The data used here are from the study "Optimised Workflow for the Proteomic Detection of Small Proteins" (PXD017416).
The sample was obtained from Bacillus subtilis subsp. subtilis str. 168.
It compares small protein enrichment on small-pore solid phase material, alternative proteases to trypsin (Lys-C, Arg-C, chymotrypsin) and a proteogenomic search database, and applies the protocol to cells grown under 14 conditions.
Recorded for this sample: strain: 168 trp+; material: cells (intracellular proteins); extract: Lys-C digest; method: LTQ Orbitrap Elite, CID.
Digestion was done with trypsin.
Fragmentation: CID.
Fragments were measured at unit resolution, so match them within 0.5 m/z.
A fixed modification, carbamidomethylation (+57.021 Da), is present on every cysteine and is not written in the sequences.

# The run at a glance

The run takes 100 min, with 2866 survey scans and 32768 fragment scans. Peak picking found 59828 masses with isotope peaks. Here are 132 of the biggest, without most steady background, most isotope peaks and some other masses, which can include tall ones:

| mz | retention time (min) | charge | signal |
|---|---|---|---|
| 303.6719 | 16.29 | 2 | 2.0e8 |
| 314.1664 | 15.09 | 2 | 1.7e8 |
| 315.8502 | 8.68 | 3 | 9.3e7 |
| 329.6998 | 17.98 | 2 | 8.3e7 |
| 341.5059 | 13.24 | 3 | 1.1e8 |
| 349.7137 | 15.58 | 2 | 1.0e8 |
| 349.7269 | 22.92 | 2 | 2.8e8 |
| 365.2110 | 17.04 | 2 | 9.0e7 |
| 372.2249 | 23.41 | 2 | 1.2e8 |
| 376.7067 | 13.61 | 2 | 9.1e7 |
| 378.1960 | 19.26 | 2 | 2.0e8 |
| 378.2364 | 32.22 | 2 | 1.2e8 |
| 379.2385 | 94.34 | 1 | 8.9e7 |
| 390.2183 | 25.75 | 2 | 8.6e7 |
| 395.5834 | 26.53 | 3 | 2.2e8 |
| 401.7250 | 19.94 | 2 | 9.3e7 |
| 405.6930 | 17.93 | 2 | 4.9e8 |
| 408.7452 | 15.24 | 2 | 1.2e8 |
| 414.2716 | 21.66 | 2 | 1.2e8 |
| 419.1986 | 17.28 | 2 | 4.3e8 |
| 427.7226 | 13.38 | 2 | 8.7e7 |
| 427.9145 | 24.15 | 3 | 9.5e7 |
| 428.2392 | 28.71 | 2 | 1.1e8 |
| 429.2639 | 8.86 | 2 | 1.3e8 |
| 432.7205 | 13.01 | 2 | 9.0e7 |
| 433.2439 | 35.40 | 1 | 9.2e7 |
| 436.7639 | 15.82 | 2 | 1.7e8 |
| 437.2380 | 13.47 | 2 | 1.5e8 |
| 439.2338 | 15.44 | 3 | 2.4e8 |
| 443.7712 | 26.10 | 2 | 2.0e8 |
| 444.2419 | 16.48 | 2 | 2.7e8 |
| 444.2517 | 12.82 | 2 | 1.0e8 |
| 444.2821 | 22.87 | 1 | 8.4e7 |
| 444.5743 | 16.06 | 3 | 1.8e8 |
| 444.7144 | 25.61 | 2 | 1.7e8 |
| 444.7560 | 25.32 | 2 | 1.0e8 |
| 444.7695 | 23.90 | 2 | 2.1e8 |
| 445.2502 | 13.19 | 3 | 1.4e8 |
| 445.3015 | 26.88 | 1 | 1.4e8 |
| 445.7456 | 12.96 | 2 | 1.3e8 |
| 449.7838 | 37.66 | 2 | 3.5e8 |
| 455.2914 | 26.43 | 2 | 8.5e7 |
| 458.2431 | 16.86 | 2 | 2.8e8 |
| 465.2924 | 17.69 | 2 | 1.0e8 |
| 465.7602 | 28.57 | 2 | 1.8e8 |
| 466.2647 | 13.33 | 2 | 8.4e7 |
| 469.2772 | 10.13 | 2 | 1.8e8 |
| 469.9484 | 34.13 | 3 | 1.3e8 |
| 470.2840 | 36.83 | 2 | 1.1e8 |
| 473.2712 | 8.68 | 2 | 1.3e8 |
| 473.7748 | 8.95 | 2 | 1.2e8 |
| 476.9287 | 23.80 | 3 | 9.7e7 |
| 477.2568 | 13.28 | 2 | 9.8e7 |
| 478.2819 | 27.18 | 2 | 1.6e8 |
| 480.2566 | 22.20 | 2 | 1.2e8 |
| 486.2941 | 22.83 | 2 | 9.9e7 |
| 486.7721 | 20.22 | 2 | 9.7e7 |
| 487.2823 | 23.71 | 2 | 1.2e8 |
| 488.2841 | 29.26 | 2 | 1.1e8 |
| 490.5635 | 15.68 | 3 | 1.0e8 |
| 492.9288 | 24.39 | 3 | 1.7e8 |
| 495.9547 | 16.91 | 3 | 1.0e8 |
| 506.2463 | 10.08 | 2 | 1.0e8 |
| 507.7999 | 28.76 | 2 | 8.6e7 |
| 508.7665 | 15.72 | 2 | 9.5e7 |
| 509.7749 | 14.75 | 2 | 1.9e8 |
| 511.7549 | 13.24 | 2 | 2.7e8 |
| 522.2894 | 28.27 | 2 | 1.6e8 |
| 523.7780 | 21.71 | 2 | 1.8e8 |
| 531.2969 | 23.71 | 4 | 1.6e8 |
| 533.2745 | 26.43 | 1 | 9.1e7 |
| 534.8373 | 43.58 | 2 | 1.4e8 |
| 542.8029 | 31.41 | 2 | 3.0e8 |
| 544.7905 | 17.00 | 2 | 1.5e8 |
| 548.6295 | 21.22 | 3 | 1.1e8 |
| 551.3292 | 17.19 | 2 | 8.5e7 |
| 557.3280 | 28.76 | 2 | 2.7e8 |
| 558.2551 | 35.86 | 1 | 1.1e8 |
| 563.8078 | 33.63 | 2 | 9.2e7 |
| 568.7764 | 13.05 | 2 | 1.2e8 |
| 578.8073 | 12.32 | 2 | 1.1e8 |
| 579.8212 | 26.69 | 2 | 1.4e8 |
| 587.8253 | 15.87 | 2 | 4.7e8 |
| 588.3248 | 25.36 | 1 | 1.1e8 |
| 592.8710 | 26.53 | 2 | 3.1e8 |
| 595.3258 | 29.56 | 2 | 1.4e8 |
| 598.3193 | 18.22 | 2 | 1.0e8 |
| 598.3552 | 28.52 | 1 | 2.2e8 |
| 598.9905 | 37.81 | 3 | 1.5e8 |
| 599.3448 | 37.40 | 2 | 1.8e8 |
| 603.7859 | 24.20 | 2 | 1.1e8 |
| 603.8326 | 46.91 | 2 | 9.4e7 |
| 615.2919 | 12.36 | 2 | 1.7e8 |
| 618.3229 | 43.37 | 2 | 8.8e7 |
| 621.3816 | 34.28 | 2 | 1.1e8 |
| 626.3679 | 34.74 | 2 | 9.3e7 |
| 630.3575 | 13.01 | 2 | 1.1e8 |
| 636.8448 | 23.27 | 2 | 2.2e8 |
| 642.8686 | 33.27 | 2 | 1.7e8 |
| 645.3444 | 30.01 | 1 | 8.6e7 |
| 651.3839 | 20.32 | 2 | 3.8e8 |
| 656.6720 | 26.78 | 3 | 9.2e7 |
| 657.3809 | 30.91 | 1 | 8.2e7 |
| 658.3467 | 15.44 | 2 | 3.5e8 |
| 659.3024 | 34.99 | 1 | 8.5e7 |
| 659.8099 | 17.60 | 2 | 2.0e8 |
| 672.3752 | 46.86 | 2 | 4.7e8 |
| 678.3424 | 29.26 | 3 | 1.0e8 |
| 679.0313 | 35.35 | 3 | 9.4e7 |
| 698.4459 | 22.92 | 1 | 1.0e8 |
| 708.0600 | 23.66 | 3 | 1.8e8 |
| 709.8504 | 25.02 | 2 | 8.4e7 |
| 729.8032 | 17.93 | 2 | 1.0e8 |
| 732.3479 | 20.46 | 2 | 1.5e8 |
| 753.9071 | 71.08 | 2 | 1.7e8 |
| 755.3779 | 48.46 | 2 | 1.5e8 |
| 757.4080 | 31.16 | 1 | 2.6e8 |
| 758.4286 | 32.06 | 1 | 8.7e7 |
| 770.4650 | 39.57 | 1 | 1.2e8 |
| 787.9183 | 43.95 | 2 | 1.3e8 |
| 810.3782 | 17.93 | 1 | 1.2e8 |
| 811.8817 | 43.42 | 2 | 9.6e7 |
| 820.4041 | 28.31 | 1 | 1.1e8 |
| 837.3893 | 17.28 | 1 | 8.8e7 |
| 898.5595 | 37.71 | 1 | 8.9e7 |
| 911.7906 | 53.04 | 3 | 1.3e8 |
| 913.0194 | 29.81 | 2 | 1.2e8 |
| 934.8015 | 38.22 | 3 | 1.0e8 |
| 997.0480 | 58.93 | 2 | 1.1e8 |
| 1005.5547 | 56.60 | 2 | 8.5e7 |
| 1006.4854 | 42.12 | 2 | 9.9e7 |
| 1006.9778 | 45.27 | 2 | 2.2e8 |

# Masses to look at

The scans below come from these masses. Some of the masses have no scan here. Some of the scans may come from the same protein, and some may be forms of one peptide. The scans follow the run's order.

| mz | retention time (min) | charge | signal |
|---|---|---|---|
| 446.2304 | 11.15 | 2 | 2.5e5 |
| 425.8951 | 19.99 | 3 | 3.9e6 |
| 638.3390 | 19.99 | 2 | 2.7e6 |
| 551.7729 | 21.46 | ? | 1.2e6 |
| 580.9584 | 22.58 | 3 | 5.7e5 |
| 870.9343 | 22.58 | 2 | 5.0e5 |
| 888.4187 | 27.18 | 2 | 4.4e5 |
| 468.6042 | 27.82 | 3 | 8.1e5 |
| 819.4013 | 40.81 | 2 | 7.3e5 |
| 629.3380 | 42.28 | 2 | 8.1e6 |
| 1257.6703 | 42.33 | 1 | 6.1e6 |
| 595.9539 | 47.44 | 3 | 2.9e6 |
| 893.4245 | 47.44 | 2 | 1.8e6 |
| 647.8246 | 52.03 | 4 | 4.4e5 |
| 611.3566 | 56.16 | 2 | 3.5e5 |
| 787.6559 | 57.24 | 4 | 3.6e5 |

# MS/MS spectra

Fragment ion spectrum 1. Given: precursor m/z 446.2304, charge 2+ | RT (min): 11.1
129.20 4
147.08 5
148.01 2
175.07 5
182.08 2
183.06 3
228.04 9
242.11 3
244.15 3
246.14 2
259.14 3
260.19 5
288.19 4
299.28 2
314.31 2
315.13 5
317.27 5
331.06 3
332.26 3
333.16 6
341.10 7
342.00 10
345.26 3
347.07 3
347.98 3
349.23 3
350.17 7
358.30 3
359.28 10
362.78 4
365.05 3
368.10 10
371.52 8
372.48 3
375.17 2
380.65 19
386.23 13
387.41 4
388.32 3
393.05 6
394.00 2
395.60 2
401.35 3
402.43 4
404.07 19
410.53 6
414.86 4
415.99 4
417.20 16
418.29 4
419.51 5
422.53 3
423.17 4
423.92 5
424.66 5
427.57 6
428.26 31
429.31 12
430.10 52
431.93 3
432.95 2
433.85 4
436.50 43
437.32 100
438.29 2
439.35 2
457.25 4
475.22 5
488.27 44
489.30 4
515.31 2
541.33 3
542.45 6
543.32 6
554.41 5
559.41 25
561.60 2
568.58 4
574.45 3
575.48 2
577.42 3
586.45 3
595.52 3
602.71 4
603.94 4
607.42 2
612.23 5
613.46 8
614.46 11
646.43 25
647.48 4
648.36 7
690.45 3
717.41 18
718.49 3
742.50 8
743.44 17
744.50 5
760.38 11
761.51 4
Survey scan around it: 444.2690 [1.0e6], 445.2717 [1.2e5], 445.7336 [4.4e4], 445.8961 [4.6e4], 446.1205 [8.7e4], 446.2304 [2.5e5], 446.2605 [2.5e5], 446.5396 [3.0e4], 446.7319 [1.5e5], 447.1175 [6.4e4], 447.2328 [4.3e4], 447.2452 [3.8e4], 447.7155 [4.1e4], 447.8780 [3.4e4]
Best hit: SSASAAERL
Estimated probability: 99%
Also possible: none close
Assignments: 437.32 is precursor-18^2+, 488.27 is y4, 559.41 is y5, 646.43 is y6, 404.07 is b5, 380.65 is b8^2+, 717.41 is y7, 743.44 is b8-17, 417.20 is y3, 386.23 is b5-18, 760.38 is b8, 359.28 is y7^2+, 228.04 is b3-18, 333.16 is b4, 475.22 is b6, 147.08 is a2, 175.07 is b2, 744.50 is b8-17 13C, 288.19 is y2, 489.30 is y4 13C, 647.48 is y6 13C, 457.25 is b6-18, 418.29 is y3 13C, 761.51 is b8 13C, 387.41 is b5-18 13C, 718.49 is y7 13C, 246.14 is b3

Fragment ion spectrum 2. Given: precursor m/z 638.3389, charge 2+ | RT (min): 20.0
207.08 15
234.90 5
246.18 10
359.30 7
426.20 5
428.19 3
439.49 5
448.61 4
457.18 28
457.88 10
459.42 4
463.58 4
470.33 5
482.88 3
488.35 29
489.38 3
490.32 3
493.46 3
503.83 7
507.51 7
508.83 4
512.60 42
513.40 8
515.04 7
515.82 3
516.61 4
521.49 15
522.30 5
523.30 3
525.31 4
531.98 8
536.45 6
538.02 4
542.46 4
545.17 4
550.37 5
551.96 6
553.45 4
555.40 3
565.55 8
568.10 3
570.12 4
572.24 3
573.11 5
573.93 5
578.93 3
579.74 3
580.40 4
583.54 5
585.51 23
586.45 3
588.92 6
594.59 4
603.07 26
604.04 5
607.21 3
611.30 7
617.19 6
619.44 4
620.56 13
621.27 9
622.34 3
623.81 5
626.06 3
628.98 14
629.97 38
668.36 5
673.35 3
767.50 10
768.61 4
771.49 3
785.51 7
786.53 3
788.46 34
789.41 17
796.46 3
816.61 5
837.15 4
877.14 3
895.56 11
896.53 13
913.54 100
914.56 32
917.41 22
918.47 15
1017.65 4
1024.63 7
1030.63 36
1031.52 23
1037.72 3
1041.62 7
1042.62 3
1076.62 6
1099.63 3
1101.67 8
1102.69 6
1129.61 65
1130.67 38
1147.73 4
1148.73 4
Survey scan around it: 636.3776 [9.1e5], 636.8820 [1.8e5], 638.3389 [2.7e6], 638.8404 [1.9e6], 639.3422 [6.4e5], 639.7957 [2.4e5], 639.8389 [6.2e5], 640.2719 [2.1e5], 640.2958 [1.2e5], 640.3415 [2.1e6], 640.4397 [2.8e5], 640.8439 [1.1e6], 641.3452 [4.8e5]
Best hit: SFQPGRDELVK
Estimated probability: 99%
Also possible: none close
Assignments: 913.54 is y8, 1129.61 is b10, 1130.67 is b10 13C, 1030.63 is b9, 788.46 is b7, 914.56 is y8 13C, 488.35 is y4, 457.18 is y8^2+, 1031.52 is b9 13C, 917.41 is b8, 789.41 is b7 13C, 521.49 is y9^2+, 918.47 is b8 13C, 207.08 is a2, 896.53 is y8-17, 895.56 is y8-18, 246.18 is y2, 565.55 is b10^2+, 359.30 is y3, 1041.62 is y9, 470.33 is y4-18, 1042.62 is y9 13C, 489.38 is y4 13C, 673.35 is b6

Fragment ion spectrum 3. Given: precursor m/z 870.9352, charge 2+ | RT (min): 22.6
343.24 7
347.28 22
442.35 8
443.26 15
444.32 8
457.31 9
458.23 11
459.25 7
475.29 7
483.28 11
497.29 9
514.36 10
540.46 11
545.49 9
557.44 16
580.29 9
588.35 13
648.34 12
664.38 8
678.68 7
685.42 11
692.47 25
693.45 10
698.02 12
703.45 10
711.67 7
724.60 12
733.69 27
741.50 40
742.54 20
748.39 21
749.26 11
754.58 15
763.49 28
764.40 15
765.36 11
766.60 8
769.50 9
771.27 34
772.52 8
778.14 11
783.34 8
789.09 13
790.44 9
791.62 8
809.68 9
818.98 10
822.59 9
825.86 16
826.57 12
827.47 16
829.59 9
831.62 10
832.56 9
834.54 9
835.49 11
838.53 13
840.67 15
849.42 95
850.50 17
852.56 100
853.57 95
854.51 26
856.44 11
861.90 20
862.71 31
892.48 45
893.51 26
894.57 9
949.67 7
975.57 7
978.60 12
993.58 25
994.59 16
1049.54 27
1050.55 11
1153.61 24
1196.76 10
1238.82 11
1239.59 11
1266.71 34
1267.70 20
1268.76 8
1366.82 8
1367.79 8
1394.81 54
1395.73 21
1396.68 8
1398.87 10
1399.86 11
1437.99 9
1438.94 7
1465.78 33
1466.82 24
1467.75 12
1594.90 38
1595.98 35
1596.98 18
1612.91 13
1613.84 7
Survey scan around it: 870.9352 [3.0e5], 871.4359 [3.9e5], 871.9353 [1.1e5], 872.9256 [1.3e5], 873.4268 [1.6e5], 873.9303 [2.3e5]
Best hit: SVRTTFAETCLQAEK
Estimated probability: 99%
Also possible: none close
Assignments: 849.42 is y7, 1394.81 is b12, 892.48 is b8, 1594.90 is b14, 1595.98 is b14 13C, 1266.71 is b11, 1465.78 is b13, 763.49 is b7, 1049.54 is y9, 893.51 is b8 13C, 692.47 is b6, 993.58 is b9, 1153.61 is b10, 1466.82 is b13 13C, 347.28 is y3, 1395.73 is b12 13C, 748.39 is y6, 861.90 is precursor-18^2+, 1267.70 is b11 13C, 850.50 is y7 13C, 827.47 is y14^2+, 994.59 is b9 13C, 764.40 is b7 13C, 588.35 is y5, 978.60 is y8, 778.14 is y13^2+, 1050.55 is y9 13C, 1399.86 is y12 13C, 749.26 is y6 13C, 693.45 is b6 13C, 1398.87 is y12, 1196.76 is y10, 545.49 is b5, 457.31 is y4-18, 444.32 is b4, 1366.82 is a12, 664.38 is a6, 475.29 is y4, 975.57 is b9-18, 343.24 is b3

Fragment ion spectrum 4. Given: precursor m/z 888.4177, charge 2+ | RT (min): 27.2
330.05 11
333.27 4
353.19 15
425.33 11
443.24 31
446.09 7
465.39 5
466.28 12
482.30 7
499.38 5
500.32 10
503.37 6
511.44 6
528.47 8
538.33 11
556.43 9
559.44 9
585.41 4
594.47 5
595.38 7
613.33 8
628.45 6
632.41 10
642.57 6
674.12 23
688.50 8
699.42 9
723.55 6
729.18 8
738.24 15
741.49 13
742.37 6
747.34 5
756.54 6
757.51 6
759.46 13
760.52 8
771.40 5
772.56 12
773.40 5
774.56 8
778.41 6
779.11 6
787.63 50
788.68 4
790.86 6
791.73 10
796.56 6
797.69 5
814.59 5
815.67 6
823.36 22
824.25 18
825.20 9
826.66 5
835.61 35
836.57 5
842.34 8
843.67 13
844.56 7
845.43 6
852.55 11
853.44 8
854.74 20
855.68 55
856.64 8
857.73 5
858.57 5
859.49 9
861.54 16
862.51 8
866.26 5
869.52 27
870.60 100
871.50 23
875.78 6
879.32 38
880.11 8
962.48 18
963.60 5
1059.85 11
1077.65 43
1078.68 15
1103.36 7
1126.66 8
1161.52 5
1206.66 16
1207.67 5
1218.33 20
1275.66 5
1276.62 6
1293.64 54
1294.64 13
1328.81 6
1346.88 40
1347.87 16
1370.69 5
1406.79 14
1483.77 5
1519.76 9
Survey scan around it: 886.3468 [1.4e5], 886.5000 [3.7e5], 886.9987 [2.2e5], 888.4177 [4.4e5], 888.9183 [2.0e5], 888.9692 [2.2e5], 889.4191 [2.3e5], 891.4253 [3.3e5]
Best hit: QQLLSEDTNDEDIQK
Estimated probability: 99%
Also possible: none close
Assignments: 1293.64 is y11, 1077.65 is y9, 879.32 is precursor-18^2+, 962.48 is y8, 861.54 is y7, 1206.66 is y10, 1078.68 is y9 13C, 1406.79 is y12, 1294.64 is y11 13C, 632.41 is y5, 699.42 is b6, 1519.76 is y13, 1126.66 is b10-18, 862.51 is y7 13C, 503.37 is y4, 796.56 is b7-18, 1276.62 is y11-17, 963.60 is y8 13C, 1370.69 is b12-18, 747.34 is y6, 814.59 is b7, 465.39 is b4-18, 1275.66 is y11-18, 1483.77 is b13-18, 1207.67 is y10 13C

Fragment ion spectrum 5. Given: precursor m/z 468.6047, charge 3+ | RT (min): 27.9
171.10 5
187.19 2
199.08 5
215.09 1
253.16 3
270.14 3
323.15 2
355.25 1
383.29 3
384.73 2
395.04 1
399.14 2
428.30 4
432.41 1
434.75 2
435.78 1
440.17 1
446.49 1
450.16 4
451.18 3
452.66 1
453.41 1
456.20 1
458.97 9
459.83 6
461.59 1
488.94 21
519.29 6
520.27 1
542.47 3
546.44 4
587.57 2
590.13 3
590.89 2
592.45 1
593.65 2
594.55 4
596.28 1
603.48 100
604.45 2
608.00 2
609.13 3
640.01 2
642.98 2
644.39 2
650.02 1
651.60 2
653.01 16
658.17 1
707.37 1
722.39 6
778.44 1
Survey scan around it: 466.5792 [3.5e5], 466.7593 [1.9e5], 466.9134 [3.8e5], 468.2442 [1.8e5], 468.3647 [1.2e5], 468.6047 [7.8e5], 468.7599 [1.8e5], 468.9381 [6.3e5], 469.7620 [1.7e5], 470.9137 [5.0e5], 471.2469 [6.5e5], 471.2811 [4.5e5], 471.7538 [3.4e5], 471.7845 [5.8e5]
Best hit: VVNDIRVQYLGK
Estimated probability: 95%
Also possible: none close
Assignments: 603.48 is y10^2+, 488.94 is y8^2+, 653.01 is y11^2+, 199.08 is b2, 171.10 is a2, 546.44 is y9^2+, 428.30 is b4

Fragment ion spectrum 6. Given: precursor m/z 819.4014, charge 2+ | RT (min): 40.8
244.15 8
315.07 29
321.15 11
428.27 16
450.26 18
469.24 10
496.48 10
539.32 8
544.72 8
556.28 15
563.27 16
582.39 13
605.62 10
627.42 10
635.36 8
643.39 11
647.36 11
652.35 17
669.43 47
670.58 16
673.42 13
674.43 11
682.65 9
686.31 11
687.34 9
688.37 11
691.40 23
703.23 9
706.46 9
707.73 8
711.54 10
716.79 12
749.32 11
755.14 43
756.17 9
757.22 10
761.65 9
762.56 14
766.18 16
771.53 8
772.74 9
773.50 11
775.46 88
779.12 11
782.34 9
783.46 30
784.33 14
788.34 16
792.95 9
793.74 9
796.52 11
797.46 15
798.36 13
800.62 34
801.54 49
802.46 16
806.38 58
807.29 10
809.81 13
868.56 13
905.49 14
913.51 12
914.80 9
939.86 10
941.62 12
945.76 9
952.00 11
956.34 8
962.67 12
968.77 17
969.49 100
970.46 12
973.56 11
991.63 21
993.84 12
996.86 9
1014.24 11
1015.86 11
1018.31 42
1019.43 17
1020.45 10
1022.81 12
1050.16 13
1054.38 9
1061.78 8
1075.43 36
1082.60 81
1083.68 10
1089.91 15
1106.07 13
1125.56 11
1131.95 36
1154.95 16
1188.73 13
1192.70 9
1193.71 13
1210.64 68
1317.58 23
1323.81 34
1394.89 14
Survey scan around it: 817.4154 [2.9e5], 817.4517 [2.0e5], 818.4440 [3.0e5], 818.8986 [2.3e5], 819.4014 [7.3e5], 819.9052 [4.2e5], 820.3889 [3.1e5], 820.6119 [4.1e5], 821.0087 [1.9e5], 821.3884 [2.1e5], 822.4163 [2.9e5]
Best hit: NEALQLYDQLESSK
Estimated probability: 99%
Also possible: none close
Assignments: 969.49 is y8, 1082.60 is y9, 1210.64 is y10, 806.38 is y7, 669.43 is b6, 1075.43 is b9, 1323.81 is y11, 315.07 is b3, 691.40 is y6, 1317.58 is b11, 450.26 is y4, 652.35 is b6-17, 563.27 is y5, 428.27 is b4, 670.58 is b6 13C, 556.28 is b5, 1394.89 is y12, 762.56 is y13^2+, 673.42 is y6-18, 970.46 is y8 13C, 321.15 is y3, 1083.68 is y9 13C, 807.29 is y7 13C, 244.15 is b2, 539.32 is b5-17

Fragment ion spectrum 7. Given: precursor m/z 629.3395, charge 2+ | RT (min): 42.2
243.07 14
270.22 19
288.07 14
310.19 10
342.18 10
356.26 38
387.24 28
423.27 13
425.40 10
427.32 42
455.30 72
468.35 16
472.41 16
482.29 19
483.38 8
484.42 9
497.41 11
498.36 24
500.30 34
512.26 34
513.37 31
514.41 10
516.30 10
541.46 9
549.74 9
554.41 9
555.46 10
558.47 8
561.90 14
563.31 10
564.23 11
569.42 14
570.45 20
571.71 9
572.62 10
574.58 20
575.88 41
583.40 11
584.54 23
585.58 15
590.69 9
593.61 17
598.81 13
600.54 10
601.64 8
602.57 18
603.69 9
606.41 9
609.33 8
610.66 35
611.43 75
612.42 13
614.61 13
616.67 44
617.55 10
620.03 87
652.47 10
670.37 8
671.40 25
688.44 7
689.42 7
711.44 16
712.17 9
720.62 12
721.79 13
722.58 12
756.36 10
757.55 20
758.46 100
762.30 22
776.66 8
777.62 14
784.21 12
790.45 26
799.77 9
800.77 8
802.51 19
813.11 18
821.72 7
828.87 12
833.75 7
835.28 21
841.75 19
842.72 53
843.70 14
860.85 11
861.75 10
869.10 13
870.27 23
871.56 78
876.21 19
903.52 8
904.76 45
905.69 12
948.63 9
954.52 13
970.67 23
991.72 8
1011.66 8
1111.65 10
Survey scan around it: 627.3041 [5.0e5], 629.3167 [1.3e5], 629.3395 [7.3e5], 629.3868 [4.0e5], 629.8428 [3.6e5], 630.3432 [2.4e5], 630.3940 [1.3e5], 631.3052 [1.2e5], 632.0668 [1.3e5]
Best hit: ASEVLSTFLYK
Estimated probability: 99%
Also possible: none close
Assignments: 758.46 is y6, 871.56 is y7, 500.30 is b5, 387.24 is b4, 671.40 is y5, 970.67 is y8, 570.45 is y4, 482.29 is b5-18, 270.22 is b3-18, 288.07 is b3, 423.27 is y3, 310.19 is y2, 1111.65 is b10, 948.63 is b9, 670.37 is b7-18, 483.38 is b5-18 13C, 688.44 is b7

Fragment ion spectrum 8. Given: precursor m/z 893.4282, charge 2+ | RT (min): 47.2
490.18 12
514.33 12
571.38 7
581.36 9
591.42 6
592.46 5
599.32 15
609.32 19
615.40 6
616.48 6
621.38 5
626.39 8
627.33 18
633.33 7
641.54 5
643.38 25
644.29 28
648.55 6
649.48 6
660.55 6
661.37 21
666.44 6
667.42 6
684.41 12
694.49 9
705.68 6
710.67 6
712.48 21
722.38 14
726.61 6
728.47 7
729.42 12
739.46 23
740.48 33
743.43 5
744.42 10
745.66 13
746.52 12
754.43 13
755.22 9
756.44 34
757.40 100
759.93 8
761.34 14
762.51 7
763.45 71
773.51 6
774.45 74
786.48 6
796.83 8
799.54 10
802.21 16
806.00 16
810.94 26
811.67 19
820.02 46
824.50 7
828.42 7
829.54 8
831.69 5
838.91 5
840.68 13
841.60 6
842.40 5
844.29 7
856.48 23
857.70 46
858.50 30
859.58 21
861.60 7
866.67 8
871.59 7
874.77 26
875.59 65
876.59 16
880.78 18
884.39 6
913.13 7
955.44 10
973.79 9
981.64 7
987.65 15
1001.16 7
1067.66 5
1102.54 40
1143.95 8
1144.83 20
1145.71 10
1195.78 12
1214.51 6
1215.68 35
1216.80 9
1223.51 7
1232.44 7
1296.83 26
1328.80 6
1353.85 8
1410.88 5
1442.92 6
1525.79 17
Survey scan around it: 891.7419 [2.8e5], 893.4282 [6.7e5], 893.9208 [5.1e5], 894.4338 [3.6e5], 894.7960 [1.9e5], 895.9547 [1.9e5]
Best hit: TLENLLDMHQTGGDIE
Estimated probability: 90%
Also possible: none close
Assignments: 763.45 is b14^2+, 820.02 is b15^2+, 1102.54 is y10, 1215.68 is y11, 1296.83 is b11, 856.48 is y8, 1525.79 is b14, 987.65 is y9, 1195.78 is b10, 684.41 is b6, 490.18 is y5, 799.54 is b7, 1216.80 is y11 13C, 1353.85 is b12, 571.38 is b5, 591.42 is y6, 667.42 is b6-17, 1328.80 is y12, 666.44 is b6-18, 1442.92 is y13, 786.48 is y14^2+, 1410.88 is b13, 1067.66 is b9

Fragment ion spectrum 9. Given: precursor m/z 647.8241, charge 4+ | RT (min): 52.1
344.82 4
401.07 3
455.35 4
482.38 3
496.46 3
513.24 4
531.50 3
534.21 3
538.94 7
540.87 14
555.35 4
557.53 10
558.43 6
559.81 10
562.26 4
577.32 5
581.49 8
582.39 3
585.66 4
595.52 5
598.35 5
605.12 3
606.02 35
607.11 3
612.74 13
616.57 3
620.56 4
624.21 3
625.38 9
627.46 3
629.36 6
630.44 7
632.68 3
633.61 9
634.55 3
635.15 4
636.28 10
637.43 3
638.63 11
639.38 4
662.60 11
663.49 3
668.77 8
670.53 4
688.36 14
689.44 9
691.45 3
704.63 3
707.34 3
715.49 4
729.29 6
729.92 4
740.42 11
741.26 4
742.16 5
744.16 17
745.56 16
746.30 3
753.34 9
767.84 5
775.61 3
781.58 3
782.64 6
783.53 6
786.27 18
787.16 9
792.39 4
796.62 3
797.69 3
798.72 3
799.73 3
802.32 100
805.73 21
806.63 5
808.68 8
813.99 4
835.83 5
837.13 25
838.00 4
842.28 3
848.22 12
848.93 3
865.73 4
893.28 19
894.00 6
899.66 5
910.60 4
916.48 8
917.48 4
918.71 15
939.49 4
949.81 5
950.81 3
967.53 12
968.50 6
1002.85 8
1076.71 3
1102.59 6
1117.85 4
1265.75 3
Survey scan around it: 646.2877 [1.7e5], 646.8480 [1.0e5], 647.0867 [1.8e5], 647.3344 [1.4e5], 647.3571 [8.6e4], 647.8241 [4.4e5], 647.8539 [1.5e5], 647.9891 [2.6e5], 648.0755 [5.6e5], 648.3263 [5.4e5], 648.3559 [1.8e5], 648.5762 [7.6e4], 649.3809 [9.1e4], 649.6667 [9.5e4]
Best hit: ALGIDDPAYGEYLGEFFAAERRK
Estimated probability: 99%
Also possible: none close
Assignments: 802.32 is y21^3+, 606.02 is y10^2+, 837.13 is y14^2+, 744.16 is y12^2+, 745.56 is y19^3+, 918.71 is y15^2+, 612.74 is y15^3+, 662.60 is y11^2+, 753.34 is b8, 633.61 is b12^2+, 668.77 is y17^3+, 916.48 is b9, 808.68 is y13^2+, 1102.59 is b11, 917.48 is b9 13C

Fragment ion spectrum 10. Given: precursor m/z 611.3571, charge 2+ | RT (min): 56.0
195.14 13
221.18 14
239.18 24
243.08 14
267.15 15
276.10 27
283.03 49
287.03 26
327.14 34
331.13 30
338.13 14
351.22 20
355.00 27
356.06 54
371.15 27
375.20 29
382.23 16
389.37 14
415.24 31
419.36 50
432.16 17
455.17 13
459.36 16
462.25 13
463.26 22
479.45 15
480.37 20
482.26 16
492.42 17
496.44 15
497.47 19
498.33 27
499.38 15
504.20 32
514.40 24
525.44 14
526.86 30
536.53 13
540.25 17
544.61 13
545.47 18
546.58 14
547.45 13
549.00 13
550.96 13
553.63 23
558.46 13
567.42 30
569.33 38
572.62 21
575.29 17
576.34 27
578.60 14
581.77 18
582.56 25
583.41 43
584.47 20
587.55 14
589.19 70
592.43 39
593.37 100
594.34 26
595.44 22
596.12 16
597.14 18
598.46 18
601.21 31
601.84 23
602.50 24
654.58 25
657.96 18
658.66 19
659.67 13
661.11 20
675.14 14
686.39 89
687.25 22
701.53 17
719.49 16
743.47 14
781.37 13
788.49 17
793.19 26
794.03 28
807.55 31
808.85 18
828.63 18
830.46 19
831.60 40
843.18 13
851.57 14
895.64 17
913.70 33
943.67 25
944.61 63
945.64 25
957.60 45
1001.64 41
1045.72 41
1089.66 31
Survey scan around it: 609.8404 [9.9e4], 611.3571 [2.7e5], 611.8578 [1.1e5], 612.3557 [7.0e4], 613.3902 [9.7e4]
Best hit: unidentified

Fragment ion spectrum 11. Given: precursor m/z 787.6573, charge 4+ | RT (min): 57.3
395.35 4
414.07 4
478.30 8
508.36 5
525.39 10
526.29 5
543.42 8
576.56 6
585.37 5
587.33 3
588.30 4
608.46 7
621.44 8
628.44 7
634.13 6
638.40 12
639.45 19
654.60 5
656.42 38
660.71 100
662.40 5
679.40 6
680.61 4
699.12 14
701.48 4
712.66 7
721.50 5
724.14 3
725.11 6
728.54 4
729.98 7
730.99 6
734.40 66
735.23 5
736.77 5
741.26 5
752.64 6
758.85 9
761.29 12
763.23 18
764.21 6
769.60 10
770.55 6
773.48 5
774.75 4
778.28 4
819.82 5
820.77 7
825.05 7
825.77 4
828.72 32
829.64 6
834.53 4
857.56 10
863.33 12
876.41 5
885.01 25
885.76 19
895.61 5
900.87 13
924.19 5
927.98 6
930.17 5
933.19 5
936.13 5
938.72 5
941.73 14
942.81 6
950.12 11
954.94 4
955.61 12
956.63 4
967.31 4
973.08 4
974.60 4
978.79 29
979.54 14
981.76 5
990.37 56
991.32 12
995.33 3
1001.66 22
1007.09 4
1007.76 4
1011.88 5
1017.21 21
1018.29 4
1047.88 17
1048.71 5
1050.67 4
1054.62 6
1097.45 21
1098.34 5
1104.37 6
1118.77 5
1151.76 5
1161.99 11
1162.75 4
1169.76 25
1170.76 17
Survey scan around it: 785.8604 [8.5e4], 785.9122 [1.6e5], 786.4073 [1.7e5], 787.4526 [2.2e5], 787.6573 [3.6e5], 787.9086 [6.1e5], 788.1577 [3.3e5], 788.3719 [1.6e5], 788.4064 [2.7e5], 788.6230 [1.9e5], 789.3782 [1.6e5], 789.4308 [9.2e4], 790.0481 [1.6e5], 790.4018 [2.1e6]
Best hit: VDSFLNHQIDPLLMQRIGDEFASRFAK
Estimated probability: 99%
Also possible: none close
Assignments: 660.71 is y17^3+, 990.37 is y17^2+, 828.72 is y14^2+, 978.79 is y25^3+, 885.01 is y15^2+, 1169.76 is b10, 1001.66 is b26^3+, 1017.21 is y26^3+, 1097.45 is b19^2+, 763.23 is y13^2+, 1047.88 is y18^2+, 1170.76 is b10 13C, 699.12 is y18^3+ or y12^2+, 941.73 is y16^2+ or b8, 900.87 is y23^3+, 955.61 is y8, 1161.99 is b20^2+, 608.46 is y5, 1054.62 is b9, 956.63 is y8 13C

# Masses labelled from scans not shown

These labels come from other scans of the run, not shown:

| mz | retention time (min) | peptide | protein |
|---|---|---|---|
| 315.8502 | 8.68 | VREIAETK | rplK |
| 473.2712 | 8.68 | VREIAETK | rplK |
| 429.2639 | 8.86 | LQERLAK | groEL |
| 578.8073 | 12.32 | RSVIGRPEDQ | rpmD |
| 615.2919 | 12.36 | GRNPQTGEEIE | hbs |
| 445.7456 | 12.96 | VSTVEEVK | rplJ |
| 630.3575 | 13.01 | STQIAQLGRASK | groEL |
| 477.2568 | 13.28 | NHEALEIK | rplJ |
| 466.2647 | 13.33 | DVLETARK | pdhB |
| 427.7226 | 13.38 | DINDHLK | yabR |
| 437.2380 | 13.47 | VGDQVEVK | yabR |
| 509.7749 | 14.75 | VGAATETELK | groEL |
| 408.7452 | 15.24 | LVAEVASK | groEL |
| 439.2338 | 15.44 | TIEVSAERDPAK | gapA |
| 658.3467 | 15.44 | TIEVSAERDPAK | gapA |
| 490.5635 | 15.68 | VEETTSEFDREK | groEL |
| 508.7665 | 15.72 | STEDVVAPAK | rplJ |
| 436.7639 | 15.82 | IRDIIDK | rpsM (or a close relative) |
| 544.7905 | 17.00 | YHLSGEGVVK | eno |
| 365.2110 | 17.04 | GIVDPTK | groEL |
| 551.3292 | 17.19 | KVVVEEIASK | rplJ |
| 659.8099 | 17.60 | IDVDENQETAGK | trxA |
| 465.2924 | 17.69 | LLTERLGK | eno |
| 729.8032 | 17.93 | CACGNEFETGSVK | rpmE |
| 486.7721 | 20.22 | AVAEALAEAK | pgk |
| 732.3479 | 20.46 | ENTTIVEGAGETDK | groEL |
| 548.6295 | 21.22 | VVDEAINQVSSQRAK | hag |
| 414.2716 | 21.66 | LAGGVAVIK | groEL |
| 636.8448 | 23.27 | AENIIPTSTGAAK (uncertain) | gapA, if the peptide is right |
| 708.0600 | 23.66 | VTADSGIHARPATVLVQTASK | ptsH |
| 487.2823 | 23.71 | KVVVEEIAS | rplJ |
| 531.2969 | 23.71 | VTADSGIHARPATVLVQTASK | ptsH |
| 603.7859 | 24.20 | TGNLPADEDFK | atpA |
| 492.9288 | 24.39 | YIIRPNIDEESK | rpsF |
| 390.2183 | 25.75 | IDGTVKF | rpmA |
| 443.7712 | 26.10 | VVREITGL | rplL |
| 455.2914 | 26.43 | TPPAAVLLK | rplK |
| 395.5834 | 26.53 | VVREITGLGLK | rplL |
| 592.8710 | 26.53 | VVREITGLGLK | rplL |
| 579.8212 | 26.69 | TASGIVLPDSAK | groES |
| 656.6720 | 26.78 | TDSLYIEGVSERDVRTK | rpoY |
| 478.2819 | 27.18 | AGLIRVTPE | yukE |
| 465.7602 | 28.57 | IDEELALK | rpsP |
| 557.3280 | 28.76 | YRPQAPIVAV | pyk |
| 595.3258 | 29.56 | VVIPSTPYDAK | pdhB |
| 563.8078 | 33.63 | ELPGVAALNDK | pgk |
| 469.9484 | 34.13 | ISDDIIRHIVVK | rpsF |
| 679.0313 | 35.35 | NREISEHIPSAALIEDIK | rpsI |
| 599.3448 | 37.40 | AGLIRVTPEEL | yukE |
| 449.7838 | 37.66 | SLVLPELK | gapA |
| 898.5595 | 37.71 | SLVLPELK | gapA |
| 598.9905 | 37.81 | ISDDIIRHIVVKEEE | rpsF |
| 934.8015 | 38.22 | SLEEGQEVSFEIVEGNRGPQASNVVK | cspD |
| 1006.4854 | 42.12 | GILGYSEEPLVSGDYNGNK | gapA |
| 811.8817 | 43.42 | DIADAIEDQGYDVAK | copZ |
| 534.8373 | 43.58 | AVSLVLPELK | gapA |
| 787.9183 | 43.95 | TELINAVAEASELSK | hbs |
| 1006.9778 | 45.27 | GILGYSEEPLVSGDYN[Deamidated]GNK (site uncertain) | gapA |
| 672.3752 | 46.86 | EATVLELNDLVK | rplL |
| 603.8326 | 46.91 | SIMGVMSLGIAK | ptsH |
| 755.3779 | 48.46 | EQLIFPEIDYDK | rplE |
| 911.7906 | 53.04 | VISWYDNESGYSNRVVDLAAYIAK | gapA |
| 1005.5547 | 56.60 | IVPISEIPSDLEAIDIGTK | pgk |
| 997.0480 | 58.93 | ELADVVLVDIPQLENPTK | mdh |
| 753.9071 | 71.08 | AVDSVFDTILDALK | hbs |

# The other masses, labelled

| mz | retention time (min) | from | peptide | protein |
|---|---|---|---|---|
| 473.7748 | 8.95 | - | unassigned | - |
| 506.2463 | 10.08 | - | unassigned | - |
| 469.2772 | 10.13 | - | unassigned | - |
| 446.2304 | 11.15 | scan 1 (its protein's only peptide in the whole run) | SSASAAERL | rpmGB (rests on one peptide) |
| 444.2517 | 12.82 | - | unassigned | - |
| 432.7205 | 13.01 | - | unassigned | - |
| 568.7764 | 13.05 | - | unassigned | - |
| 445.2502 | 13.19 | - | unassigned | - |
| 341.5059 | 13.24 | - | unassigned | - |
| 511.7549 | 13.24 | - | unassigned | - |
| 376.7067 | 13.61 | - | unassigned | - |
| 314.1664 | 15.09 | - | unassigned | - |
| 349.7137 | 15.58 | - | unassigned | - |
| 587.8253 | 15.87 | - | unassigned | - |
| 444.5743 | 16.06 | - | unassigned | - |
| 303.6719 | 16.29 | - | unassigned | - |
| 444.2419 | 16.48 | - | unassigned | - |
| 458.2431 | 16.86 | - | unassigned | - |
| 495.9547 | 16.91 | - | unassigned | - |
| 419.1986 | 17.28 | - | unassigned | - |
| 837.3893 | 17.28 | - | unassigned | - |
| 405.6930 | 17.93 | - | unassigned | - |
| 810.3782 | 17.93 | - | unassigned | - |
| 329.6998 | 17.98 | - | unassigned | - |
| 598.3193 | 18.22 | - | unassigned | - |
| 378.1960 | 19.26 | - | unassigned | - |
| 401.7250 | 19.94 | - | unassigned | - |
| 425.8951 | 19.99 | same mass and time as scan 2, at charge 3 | SFQPGRDELVK | xpt |
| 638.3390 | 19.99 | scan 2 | SFQPGRDELVK | xpt |
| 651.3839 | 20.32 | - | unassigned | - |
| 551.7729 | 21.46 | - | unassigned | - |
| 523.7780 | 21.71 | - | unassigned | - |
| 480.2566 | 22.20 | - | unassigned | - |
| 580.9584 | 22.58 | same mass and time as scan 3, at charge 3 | SVRTTFAETCLQAEK | serB |
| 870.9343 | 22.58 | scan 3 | SVRTTFAETCLQAEK | serB |
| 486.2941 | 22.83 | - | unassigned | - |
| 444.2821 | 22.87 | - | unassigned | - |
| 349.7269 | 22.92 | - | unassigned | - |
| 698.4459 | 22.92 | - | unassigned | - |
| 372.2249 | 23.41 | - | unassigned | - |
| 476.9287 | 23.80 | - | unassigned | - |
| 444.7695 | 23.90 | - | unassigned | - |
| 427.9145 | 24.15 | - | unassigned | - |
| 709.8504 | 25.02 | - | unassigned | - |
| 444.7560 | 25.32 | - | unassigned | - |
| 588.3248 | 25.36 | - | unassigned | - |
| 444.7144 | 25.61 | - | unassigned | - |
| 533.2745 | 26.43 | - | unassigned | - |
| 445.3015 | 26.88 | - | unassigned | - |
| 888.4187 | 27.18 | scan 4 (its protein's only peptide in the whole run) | QQLLSEDTNDEDIQK | yukC (rests on one peptide) |
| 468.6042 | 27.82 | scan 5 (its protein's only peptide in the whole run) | VVNDIRVQYLGK | pheS (rests on one peptide) |
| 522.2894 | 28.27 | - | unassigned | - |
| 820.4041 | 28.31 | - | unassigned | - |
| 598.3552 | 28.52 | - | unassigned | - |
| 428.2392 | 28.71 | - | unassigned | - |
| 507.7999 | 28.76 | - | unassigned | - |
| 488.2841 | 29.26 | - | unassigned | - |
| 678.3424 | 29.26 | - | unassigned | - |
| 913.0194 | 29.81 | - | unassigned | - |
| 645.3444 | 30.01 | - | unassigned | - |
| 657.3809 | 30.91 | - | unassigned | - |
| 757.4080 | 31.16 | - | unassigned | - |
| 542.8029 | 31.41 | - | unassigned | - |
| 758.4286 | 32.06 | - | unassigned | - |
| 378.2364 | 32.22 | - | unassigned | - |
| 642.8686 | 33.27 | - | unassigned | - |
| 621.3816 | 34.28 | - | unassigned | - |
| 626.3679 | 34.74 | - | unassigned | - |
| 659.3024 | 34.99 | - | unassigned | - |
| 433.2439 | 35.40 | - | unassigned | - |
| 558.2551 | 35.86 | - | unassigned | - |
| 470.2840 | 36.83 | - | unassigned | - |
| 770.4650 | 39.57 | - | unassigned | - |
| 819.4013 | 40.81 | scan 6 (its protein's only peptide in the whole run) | NEALQLYDQLESSK | gbsR (rests on one peptide) |
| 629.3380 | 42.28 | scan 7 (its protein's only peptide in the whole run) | ASEVLSTFLYK | yurN (rests on one peptide) |
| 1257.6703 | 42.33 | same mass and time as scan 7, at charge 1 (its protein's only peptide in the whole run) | ASEVLSTFLYK | yurN (rests on one peptide) |
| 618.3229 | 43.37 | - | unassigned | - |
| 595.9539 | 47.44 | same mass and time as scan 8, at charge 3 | TLENLLDMHQTGGDIE | accD |
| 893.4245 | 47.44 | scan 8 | TLENLLDMHQTGGDIE | accD |
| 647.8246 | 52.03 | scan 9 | ALGIDDPAYGEYLGEFFAAERRK | serB |
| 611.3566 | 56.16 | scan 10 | unassigned | - |
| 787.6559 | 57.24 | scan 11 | VDSFLNHQIDPLLMQRIGDEFASRFAK | xpt |
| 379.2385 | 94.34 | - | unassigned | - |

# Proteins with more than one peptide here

- Scans 2 and 11: 2 peptides of Xanthine phosphoribosyltransferase (xpt, P42085). These scans cover residues 22-48 and 157-167 of its 194 residues.
- Scans 3 and 9: 2 peptides of Phosphoserine phosphatase (serB, P94512). These scans cover residues 18-32 and 106-128 of its 260 residues.